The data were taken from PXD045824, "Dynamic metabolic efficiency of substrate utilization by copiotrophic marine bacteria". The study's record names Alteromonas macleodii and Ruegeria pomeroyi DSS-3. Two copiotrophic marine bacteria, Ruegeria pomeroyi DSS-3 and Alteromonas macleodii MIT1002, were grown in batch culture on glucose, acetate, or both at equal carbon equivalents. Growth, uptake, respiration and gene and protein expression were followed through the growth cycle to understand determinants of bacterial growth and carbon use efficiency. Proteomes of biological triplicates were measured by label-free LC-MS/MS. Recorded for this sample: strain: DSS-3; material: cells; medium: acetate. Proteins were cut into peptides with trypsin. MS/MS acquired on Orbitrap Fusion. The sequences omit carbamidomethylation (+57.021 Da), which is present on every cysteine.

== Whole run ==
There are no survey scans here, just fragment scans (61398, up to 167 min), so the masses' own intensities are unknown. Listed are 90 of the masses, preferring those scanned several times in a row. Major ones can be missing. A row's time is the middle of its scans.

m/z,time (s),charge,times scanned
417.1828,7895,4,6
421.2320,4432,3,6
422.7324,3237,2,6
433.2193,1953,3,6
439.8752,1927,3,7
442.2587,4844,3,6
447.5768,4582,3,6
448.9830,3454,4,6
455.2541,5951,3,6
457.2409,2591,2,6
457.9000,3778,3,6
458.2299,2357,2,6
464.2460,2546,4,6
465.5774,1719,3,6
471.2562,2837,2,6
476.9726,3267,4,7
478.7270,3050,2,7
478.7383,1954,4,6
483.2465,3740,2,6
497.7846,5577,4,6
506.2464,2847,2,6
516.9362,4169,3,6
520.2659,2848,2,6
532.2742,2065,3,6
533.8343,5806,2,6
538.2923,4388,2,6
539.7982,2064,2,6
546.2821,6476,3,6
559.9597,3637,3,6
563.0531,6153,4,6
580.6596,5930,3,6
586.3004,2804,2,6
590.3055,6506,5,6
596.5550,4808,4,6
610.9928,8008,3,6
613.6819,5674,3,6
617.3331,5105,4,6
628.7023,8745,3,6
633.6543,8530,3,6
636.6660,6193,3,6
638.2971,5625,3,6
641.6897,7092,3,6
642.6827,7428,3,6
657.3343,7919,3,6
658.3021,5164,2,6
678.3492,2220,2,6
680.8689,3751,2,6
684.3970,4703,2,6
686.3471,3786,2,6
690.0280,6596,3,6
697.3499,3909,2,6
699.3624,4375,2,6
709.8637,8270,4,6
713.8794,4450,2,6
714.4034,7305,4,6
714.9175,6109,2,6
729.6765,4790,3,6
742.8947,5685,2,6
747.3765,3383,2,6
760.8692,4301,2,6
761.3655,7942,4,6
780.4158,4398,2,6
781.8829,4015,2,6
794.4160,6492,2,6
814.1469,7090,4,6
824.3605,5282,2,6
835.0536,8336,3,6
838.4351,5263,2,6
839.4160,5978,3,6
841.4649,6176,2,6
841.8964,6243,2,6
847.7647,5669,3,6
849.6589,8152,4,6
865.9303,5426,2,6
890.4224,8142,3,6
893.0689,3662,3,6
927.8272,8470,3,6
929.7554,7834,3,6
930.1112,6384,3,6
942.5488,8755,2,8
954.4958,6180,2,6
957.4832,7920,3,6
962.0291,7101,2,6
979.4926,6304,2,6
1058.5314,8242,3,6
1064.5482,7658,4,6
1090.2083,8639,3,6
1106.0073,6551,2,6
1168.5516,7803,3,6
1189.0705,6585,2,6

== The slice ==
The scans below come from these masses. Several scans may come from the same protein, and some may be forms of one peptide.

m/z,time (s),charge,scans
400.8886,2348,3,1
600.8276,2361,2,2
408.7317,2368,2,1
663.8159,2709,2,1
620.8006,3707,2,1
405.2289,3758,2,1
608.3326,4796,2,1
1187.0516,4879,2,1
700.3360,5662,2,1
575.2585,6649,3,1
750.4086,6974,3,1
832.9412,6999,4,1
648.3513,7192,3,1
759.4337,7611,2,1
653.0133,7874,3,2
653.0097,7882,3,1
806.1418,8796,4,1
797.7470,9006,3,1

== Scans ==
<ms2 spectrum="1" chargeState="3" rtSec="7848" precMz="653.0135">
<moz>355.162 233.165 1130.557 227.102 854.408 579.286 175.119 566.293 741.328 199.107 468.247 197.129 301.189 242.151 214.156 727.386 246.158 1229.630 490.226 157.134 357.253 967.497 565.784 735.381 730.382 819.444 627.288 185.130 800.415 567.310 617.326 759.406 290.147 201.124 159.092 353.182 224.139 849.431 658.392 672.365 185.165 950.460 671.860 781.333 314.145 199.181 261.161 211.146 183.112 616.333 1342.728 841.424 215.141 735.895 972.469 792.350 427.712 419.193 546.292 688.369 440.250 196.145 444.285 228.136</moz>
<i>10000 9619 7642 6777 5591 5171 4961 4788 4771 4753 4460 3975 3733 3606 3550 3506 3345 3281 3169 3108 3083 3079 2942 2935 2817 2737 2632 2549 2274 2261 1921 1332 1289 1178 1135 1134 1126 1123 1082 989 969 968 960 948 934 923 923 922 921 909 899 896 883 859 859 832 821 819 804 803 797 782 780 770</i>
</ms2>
Labelled peaks:
m/z 175.119: y1
m/z 233.165: a2
m/z 261.161: b2
m/z 290.147: y2
m/z 314.145: y5(2+)
m/z 355.162: int PEQ
m/z 419.193: y3
m/z 427.712: y7(2+)
m/z 468.247: int PEQL
m/z 490.226: y4
m/z 565.784: y9(2+)
m/z 566.293: y14(3+)
m/z 627.288: y5
m/z 671.860: y11(2+)
m/z 672.365: y11(2+) 13C
m/z 727.386: y12-17(2+)
m/z 730.382: int PEQLVY
m/z 735.895: y12(2+)
m/z 741.328: y6
m/z 800.415: y13(2+)
m/z 854.408: y7
m/z 950.460: y8-17
m/z 967.497: y8
m/z 1130.557: y9
m/z 1229.630: y10
m/z 1342.728: y11
Assignment: LFPEQLVYILNHAEDR (prob. 0.90)
Protein: 3-methylmercaptopropionyl-CoA ligase (dmdB, Q5LRT0)

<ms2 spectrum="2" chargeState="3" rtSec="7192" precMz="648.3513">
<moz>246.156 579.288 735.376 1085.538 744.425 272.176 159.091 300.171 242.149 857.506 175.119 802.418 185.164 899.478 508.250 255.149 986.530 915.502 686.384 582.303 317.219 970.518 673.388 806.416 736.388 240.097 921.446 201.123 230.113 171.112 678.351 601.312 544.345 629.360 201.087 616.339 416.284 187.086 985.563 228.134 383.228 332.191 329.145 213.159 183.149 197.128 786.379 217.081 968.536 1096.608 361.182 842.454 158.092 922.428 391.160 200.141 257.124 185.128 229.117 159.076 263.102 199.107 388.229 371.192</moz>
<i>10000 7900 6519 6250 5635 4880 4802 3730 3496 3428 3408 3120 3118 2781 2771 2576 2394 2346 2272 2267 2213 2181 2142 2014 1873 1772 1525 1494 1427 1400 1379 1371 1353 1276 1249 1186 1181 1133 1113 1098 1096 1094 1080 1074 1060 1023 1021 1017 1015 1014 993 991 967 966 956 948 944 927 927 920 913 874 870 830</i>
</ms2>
Labelled peaks:
m/z 159.091: immonium W
m/z 272.176: a2
m/z 300.171: b2
m/z 317.219: y3
m/z 329.145: int AEQ
m/z 416.284: y4
m/z 544.345: y5
m/z 601.312: b5
m/z 673.388: y6
m/z 744.425: y7
m/z 857.506: y8
m/z 968.536: y9-17
m/z 985.563: y9
m/z 1096.608: y10-17
Assignment: WLIGMTQQQLAEQVGIK (prob. 0.99)
Protein: DNA-binding protein, putative (SPO2959, Q5LP89)
Probable co-eluting peptide: LQFDMSAETDAGVAFDAR (3+), giving y1 175.119, b2 242.149, y2 246.156, y3 361.182, y4 508.250, y5 579.288, y7 735.376, y8 806.416, y9 921.446

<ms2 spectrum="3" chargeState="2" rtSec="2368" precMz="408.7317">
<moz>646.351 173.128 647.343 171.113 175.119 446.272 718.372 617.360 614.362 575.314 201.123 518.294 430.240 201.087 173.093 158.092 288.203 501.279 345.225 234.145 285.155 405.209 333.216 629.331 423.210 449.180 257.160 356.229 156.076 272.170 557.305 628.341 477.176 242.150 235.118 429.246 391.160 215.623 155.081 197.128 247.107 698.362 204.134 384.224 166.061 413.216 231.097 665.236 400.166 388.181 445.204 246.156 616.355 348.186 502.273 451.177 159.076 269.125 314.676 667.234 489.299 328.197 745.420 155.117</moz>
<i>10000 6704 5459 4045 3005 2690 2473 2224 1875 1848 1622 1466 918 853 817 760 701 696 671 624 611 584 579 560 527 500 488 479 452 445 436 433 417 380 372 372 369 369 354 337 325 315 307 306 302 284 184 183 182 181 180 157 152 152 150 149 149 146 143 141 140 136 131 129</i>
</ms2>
Labelled peaks:
m/z 158.092: y1-17
m/z 159.076: int TG
m/z 171.113: b2
m/z 173.093: int AE-28
m/z 175.119: y1
m/z 201.087: int AE
m/z 231.097: int ET
m/z 242.150: b3
m/z 288.203: y2
m/z 314.676: y6-18(2+)
m/z 328.197: y3-17
m/z 345.225: y3
m/z 429.246: y4-17
m/z 446.272: y4
m/z 557.305: y5-18
m/z 575.314: y5
m/z 628.341: y6-18
m/z 629.331: y6-17
m/z 646.351: y6
m/z 745.420: y7
Assignment: AVAETGLR (prob. 0.99)
Protein: Precorrin-6x reductase (cobK, Q5LPI0)

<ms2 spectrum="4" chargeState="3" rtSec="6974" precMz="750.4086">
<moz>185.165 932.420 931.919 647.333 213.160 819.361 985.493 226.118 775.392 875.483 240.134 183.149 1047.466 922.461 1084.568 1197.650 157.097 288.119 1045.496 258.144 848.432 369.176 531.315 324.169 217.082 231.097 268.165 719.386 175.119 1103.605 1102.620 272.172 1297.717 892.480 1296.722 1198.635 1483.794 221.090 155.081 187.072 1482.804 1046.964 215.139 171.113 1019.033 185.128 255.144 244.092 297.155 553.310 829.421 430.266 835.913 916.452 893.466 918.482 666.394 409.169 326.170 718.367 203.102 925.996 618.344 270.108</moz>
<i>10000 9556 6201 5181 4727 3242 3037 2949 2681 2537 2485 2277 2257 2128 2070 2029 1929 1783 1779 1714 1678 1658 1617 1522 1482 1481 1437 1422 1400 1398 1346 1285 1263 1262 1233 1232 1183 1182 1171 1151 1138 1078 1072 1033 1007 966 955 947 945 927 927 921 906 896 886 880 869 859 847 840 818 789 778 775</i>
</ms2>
Labelled peaks:
m/z 185.165: a2
m/z 213.160: b2
m/z 268.165: int PGL
m/z 270.108: int ADT-18
m/z 288.119: int ADT
m/z 531.315: y5
m/z 553.310: int PGLWV
m/z 618.344: y6
m/z 666.394: int PGLWVL
m/z 719.386: y7
m/z 848.432: y8
m/z 875.483: y16(2+)
m/z 925.996: y17(2+)
m/z 985.493: y9
m/z 1019.033: y19(2+)
m/z 1084.568: y10
m/z 1197.650: y11
m/z 1296.722: y12
m/z 1297.717: y12 13C
m/z 1482.804: y13
Assignment: LVADTPGLWVLVHETSPSTVK (prob. 0.99)
Protein: Nickel uptake substrate-specific transmembrane region (SPO2058, Q5LRR7)

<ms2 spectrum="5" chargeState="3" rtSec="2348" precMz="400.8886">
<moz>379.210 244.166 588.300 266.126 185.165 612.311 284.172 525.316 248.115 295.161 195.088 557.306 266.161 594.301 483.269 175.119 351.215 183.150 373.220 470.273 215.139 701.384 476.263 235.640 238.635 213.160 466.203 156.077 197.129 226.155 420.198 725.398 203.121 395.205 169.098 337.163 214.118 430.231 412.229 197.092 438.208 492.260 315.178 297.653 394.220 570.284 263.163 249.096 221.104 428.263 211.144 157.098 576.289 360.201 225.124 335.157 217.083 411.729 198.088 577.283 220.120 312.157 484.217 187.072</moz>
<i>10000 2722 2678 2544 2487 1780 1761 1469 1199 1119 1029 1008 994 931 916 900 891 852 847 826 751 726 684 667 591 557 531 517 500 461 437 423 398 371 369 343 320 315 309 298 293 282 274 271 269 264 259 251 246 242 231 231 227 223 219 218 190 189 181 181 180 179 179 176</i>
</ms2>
Labelled peaks:
m/z 183.150: int LP-28
m/z 195.088: b2
m/z 211.144: int LP
m/z 238.635: b5(2+)
m/z 248.115: b3-18
m/z 266.126: b3
m/z 266.161: y2-18
m/z 284.172: y2
m/z 297.653: y5-18(2+)
m/z 337.163: int AQH
m/z 351.215: a4
m/z 379.210: b4
m/z 394.220: y3-18
m/z 411.729: y7(2+)
m/z 412.229: y3
m/z 466.203: int EAQH
m/z 476.263: b5
m/z 483.269: y4
m/z 594.301: y5-18
m/z 612.311: y5
m/z 725.398: y6
Assignment: HGALPIEAQHK (prob. 0.99)
Protein: 3-methylmercaptopropionyl-CoA ligase (dmdB, Q5LRT0)

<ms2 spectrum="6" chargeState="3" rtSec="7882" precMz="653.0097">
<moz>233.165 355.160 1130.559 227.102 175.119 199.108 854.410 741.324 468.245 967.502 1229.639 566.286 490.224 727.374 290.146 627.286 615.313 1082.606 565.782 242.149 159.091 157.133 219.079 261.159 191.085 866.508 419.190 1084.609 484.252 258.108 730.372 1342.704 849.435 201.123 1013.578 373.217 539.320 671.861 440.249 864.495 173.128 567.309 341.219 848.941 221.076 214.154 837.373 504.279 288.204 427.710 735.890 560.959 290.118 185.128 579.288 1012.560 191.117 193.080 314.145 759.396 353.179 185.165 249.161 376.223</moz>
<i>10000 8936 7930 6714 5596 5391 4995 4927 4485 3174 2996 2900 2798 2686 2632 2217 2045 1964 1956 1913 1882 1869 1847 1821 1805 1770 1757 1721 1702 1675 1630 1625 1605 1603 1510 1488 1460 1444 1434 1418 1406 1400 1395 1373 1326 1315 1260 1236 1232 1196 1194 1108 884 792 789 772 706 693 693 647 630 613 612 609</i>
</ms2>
Same precursor as scan 1. Shared peaks include that scan's y7(2+), y8, y9, y9(2+), y10, y11, y11(2+) and y12(2+).
Labelled peaks:
m/z 175.119: y1
m/z 199.108: int PE-28
m/z 214.154: int QL-28
m/z 227.102: int PE
m/z 233.165: a2
m/z 242.149: int QL
m/z 258.108: int EQ
m/z 261.159: b2
m/z 290.146: y2
m/z 314.145: y5(2+)
m/z 341.219: int QLV
m/z 355.160: int PEQ
m/z 376.223: int LVY
m/z 419.190: y3
m/z 427.710: y7(2+)
m/z 468.245: int PEQL
m/z 484.252: y8(2+)
m/z 490.224: y4
m/z 504.279: int QLVY
m/z 565.782: y9(2+)
m/z 615.313: b5
m/z 627.286: y5
m/z 671.861: y11(2+)
m/z 727.374: y12-17(2+)
m/z 730.372: int PEQLVY
m/z 735.890: y12(2+)
m/z 741.324: y6
m/z 848.941: y14(2+)
m/z 849.435: y14(2+) 13C
m/z 854.410: y7
m/z 967.502: y8
m/z 1130.559: y9
m/z 1229.639: y10
m/z 1342.704: y11
Assignment: LFPEQLVYILNHAEDR (prob. 0.99)
Protein: 3-methylmercaptopropionyl-CoA ligase (dmdB, Q5LRT0)

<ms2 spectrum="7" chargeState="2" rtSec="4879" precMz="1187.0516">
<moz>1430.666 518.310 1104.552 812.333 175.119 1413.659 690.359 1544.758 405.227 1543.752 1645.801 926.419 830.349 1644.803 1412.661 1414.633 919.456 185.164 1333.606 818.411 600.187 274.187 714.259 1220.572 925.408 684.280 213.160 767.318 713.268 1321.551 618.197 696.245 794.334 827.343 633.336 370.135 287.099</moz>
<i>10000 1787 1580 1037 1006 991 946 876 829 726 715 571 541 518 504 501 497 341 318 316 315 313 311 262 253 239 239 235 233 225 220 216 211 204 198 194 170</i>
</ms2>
Labelled peaks:
m/z 175.119: y1
m/z 185.164: a2
m/z 213.160: b2
m/z 274.187: y2
m/z 287.099: int DGN
m/z 405.227: y3
m/z 518.310: y4
m/z 633.336: y5
m/z 690.359: y6
m/z 812.333: b8-18
m/z 818.411: y7
m/z 830.349: b8
m/z 919.456: y8
m/z 926.419: b9-17
m/z 1104.552: y10
m/z 1333.606: y12
m/z 1412.661: y13-18
m/z 1413.659: y13-17
m/z 1430.666: y13
m/z 1543.752: y14
m/z 1544.758: y14 13C
m/z 1644.803: y15
m/z 1645.801: y15 13C
Assignment: IVDDDGNTLPNDGQTQGDLMVR (prob. 0.99)
Protein: 3-methylmercaptopropionyl-CoA ligase (dmdB, Q5LRT0)

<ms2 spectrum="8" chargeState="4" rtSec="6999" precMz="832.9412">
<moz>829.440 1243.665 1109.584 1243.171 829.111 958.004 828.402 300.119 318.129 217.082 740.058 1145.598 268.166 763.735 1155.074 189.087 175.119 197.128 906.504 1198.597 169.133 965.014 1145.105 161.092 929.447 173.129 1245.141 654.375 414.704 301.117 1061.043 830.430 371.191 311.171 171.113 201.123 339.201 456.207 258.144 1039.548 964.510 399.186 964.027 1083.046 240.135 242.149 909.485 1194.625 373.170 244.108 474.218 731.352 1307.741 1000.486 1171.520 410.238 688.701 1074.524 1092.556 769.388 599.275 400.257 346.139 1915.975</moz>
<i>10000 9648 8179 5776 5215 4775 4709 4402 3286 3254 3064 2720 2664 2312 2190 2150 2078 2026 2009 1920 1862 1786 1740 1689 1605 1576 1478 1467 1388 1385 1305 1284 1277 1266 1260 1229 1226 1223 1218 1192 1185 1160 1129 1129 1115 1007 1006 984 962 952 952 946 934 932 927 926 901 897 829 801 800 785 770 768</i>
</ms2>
Labelled peaks:
m/z 169.133: int VP-28
m/z 171.113: int GI
m/z 173.129: int TV-28
m/z 175.119: y1
m/z 189.087: a2
m/z 197.128: int VP
m/z 201.123: int TV
m/z 217.082: b2
m/z 240.135: int TVG-18
m/z 242.149: int GIA
m/z 244.108: y4-17(2+)
m/z 258.144: int TVG
m/z 268.166: int PVA
m/z 300.119: b3-18
m/z 318.129: b3
m/z 373.170: int DTVG
m/z 399.186: b4-18
m/z 456.207: b5-18
m/z 474.218: b5
m/z 654.375: y12(2+)
m/z 688.701: y18(3+)
m/z 740.058: y20(3+)
m/z 763.735: y21(3+)
m/z 769.388: y7
m/z 829.111: y23(3+)
m/z 829.440: y23(3+) 13C
m/z 906.504: y16(2+)
m/z 1109.584: y20(2+)
m/z 1145.105: y21(2+)
m/z 1145.598: y21(2+) 13C
m/z 1243.171: y23(2+)
m/z 1243.665: y23(2+) 13C
m/z 1307.741: y12
Assignment: TDTVGIASVPVAPGHDYLLDAVVLRPAPEAER (prob. 0.90)
Protein: Nickel uptake substrate-specific transmembrane region (SPO2058, Q5LRR7)

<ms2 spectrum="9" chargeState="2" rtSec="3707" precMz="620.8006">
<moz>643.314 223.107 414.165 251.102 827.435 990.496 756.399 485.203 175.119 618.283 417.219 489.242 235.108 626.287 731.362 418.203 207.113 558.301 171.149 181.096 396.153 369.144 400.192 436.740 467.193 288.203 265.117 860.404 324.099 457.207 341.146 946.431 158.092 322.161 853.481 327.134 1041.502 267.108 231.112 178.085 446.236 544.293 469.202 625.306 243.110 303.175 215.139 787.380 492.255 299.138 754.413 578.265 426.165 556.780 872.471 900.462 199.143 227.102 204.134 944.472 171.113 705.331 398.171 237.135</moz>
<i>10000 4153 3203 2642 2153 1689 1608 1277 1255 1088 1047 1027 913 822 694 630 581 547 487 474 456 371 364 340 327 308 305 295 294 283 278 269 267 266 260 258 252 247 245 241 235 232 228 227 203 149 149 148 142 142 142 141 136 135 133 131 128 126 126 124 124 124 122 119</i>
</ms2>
Labelled peaks:
m/z 158.092: y1-17
m/z 175.119: y1
m/z 207.113: int YA-28
m/z 223.107: a2
m/z 227.102: int PE
m/z 235.108: int YA
m/z 243.110: int NQ
m/z 251.102: b2
m/z 299.138: int YY-28
m/z 303.175: y2
m/z 322.161: y5(2+)
m/z 327.134: int YY
m/z 341.146: int PEN
m/z 396.153: b3-18
m/z 398.171: int YYA
m/z 400.192: y3-17
m/z 414.165: b3
m/z 417.219: y3
m/z 457.207: a4
m/z 467.193: b4-18
m/z 469.202: int PENQ
m/z 485.203: b4
m/z 625.306: y5-18
m/z 626.287: y5-17
m/z 643.314: y5
m/z 756.399: y6
m/z 827.435: y7
m/z 990.496: y8
Assignment: SYYAIPENQR (prob. 0.99)
Protein: DNA-binding protein, putative (SPO2959, Q5LP89)

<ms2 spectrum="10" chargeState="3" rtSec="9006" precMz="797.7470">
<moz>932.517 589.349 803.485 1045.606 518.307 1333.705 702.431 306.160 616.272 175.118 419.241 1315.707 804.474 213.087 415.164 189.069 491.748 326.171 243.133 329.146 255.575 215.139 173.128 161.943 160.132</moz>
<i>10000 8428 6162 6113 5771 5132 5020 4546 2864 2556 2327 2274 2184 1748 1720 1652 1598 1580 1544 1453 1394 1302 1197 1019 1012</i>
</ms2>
Labelled peaks:
m/z 175.118: y1
m/z 189.069: b2
m/z 215.139: int TI
m/z 243.133: int EL
m/z 306.160: y2
m/z 329.146: int GAAE
m/z 419.241: y3
m/z 518.307: y4
m/z 589.349: y5
m/z 616.272: b7
m/z 702.431: y6
m/z 803.485: y7
m/z 932.517: y8
m/z 1045.606: y9
m/z 1315.707: y12-17
Assignment: MGAAEGVAASTIGTELETLAVLMR (prob. 0.90)
Protein: Negative transcriptional regulator (SPO0269, Q5LX58)

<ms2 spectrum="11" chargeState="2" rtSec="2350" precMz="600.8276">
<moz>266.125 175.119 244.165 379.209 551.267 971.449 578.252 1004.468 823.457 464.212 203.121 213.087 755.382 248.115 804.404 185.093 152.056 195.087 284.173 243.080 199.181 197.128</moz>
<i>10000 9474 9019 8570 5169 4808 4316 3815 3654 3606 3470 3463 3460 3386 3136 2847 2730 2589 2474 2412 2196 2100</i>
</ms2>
Same neutral mass as scan 5, at another charge and at about the same time. Recurring here: scan 5's b2, b3, b4 and y2.
Labelled peaks:
m/z 195.087: b2
m/z 248.115: b3-18
m/z 266.125: b3
m/z 284.173: y2
m/z 379.209: b4
Assignment: HGALPIEAQHK (prob. 0.90)
Protein: 3-methylmercaptopropionyl-CoA ligase (dmdB, Q5LRT0)

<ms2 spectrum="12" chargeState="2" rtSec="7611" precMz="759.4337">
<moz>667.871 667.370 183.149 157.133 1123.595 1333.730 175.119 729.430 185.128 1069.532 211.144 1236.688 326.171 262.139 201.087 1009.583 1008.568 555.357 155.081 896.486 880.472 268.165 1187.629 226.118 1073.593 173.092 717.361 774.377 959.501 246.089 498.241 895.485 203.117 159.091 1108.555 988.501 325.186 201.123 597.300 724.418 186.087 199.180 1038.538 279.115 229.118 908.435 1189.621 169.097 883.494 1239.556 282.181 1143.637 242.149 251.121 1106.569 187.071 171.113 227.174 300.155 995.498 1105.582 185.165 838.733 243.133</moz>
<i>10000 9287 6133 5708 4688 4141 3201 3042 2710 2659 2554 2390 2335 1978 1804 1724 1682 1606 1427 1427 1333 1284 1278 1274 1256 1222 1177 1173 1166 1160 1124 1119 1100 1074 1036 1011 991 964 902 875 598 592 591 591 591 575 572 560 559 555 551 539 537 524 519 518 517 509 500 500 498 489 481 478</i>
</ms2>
Labelled peaks: no assignments
Assignment: no peptide assigned

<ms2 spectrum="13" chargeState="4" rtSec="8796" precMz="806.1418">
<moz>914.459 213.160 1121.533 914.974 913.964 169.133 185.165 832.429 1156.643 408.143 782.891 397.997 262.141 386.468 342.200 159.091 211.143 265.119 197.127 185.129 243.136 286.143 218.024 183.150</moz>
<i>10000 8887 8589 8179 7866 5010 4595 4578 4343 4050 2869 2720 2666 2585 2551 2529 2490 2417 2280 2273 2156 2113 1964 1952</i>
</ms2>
Labelled peaks: no assignments
Assignment: no peptide assigned

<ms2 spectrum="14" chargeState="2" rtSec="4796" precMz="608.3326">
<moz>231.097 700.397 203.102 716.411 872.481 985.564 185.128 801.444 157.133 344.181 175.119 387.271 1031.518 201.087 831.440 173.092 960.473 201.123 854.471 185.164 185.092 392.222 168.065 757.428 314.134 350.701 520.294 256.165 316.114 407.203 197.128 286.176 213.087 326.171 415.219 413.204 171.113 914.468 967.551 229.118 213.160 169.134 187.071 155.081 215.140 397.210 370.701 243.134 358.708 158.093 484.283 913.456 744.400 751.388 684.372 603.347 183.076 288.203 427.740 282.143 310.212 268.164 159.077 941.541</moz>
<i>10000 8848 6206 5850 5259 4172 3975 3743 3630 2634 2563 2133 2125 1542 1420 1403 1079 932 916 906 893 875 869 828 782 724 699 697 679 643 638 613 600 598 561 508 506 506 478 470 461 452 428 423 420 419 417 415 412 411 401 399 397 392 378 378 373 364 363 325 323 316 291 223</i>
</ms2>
Labelled peaks:
m/z 155.081: int AT-18
m/z 157.133: int LA-28
m/z 158.093: y1-17
m/z 173.092: int AT
m/z 175.119: y1
m/z 185.128: int LA
m/z 185.164: int VL-28
m/z 203.102: a2
m/z 213.087: b2-18
m/z 213.160: int VL
m/z 215.140: int EL-28
m/z 231.097: b2
m/z 243.134: int EL
m/z 268.164: int LAT-18
m/z 286.176: int LAT
m/z 288.203: y2
m/z 314.134: int PTD
m/z 326.171: b3-18
m/z 344.181: b3
m/z 350.701: y6(2+)
m/z 387.271: y3
m/z 392.222: y7-18(2+)
m/z 397.210: b4-18
m/z 413.204: int PTDV
m/z 415.219: b4
m/z 427.740: y8-18(2+)
m/z 484.283: y4-18
m/z 603.347: y5
m/z 700.397: y6
m/z 801.444: y7
m/z 854.471: y8-18
m/z 872.481: y8
m/z 967.551: y9-18
m/z 985.564: y9
Assignment: TELATPTDVLR (prob. 0.99)
Protein: Precorrin-6x reductase (cobK, Q5LPI0)

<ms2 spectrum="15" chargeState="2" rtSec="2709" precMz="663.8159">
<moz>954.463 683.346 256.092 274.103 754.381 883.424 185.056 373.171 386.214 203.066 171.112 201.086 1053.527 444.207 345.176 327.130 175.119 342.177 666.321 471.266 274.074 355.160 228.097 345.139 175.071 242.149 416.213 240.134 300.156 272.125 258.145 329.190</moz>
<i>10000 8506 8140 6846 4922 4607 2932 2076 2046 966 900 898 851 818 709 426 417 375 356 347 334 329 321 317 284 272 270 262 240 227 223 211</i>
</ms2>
Labelled peaks: no assignments
Assignment: unknown

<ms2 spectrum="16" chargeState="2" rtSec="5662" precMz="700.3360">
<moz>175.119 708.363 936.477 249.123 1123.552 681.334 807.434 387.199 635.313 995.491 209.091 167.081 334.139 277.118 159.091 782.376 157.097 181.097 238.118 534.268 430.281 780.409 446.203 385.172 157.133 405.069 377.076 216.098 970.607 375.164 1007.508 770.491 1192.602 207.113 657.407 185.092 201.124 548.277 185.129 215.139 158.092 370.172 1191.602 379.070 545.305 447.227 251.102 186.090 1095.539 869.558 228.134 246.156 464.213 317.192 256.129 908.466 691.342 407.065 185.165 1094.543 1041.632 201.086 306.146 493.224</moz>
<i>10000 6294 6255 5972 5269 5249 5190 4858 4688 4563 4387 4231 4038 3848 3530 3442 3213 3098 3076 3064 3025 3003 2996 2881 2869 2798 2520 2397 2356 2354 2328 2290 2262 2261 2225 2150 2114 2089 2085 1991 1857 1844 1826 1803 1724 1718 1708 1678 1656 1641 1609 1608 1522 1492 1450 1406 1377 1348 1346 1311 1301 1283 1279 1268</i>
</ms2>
Labelled peaks:
m/z 158.092: y1-17
m/z 175.119: y1
m/z 216.098: int GAS
m/z 249.123: a2
m/z 277.118: b2
m/z 306.146: a3
m/z 334.139: b3
m/z 370.172: y3-17
m/z 387.199: y3
m/z 534.268: y4
m/z 681.334: y5
m/z 780.409: y6
m/z 908.466: y7
m/z 995.491: y8
m/z 1123.552: y10
Assignment: FEGASQVFFPDR (prob. 0.99)
Protein: Nickel uptake substrate-specific transmembrane region (SPO2058, Q5LRR7)

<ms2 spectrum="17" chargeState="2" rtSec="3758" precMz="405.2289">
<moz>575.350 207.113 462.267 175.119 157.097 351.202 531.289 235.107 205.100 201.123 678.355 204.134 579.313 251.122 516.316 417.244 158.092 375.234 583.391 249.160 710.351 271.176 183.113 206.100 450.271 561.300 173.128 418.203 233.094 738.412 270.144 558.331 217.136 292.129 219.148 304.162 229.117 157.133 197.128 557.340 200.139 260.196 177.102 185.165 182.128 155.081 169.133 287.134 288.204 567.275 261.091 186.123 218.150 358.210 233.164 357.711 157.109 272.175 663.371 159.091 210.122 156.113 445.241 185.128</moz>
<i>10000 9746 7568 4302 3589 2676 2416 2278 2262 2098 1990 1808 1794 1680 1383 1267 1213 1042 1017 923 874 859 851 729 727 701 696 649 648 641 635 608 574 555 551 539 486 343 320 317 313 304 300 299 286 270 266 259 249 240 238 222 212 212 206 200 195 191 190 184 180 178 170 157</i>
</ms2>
Labelled peaks:
m/z 157.109: y1-18
m/z 158.092: y1-17
m/z 173.128: int LS-28
m/z 175.119: y1
m/z 183.113: int LS-18
m/z 201.123: int LS
m/z 207.113: a2
m/z 235.107: b2
m/z 271.176: y2-17
m/z 288.204: y2
m/z 358.210: y3-17
m/z 375.234: y3
m/z 445.241: y4-17
m/z 462.267: y4
m/z 557.340: y5-18
m/z 575.350: y5
m/z 738.412: y6
Assignment: AYLSSLR (prob. 0.99)
Protein: Putrescine ABC transporter, permease protein (potH, Q5LMU5)
Probable co-eluting peptide: TMEVFGK (2+), giving y2 204.134, b2 233.094, y3 351.202, y4 450.271, y5 579.313, y6 710.351

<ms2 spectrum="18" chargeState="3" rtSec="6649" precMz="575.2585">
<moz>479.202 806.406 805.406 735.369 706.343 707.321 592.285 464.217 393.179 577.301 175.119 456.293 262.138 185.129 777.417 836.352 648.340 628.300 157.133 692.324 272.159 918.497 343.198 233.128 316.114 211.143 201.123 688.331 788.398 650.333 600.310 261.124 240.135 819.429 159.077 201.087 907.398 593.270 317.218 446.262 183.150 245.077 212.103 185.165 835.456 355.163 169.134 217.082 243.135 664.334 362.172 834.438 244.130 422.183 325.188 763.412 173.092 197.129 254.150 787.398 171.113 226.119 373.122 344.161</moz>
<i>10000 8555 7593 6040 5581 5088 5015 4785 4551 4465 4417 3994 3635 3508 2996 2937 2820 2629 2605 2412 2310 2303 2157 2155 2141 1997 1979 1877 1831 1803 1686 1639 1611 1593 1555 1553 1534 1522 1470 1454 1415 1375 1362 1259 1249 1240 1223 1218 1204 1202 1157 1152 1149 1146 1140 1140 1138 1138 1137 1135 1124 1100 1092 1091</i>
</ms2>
Labelled peaks:
m/z 175.119: y1
m/z 373.122: b4-18
m/z 422.183: y3
m/z 479.202: y4
m/z 592.285: y5
m/z 707.321: y6
m/z 836.352: y7
m/z 907.398: y8
Assignment: MDGSLIEAAEDLGCSR (prob. 0.90)
Protein: Putrescine ABC transporter, permease protein (potH, Q5LMU5)
Probable co-eluting peptide: IPYTSSGVLASALAMDK (3+), giving b2 211.143, y2 262.138, y3 393.179, y4 464.217, y5 577.301, y6 648.340, b7 706.343, y7 735.369, b8 805.406, y8 806.406, b9 918.497

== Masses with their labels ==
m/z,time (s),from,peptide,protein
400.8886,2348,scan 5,HGALPIEAQHK,dmdB
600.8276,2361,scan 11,HGALPIEAQHK,dmdB
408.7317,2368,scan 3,AVAETGLR,cobK
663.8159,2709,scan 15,unlabelled,-
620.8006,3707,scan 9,SYYAIPENQR,"DNA-binding protein, putative (Q5LP89)"
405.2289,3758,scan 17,AYLSSLR,potH
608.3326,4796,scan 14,TELATPTDVLR,cobK
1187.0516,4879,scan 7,IVDDDGNTLPNDGQTQGDLMVR,dmdB
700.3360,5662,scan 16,FEGASQVFFPDR,Nickel uptake substrate-specific transmembrane region (Q5LRR7)
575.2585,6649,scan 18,MDGSLIEAAEDLGCSR,potH
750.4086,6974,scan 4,LVADTPGLWVLVHETSPSTVK,Nickel uptake substrate-specific transmembrane region (Q5LRR7)
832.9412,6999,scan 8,TDTVGIASVPVAPGHDYLLDAVVLRPAPEAER,Nickel uptake substrate-specific transmembrane region (Q5LRR7)
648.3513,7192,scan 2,WLIGMTQQQLAEQVGIK,"DNA-binding protein, putative (Q5LP89)"
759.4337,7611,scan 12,unlabelled,-
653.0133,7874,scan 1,LFPEQLVYILNHAEDR,dmdB
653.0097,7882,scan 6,LFPEQLVYILNHAEDR,dmdB
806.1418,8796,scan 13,unlabelled,-
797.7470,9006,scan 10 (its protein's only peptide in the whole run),MGAAEGVAASTIGTELETLAVLMR,Negative transcriptional regulator (Q5LX58) (rests on one peptide)

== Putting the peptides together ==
- Scans 1, 5, 6, 7 and 11: 3 peptides of 3-methylmercaptopropionyl-CoA ligase (dmdB, Q5LRT0). These scans cover residues 98-113, 344-354 and 370-391 of its 539 residues.
- Scans 2 and 9: 2 peptides of DNA-binding protein, putative (SPO2959, Q5LP89). These scans cover residues 18-34 and 100-109 of its 123 residues.
- Scans 3 and 14: 2 peptides of Precorrin-6x reductase (cobK, Q5LPI0). These scans cover residues 19-26 and 229-239 of its 250 residues.
- Scans 4, 8 and 16: 3 peptides of Nickel uptake substrate-specific transmembrane region (SPO2058, Q5LRR7). These scans cover residues 37-48, 75-95 and 207-238 of its 255 residues.
- Scans 17 and 18: 2 peptides of Putrescine ABC transporter, permease protein (potH, Q5LMU5). These scans cover residues 86-92 and 198-213 of its 305 residues.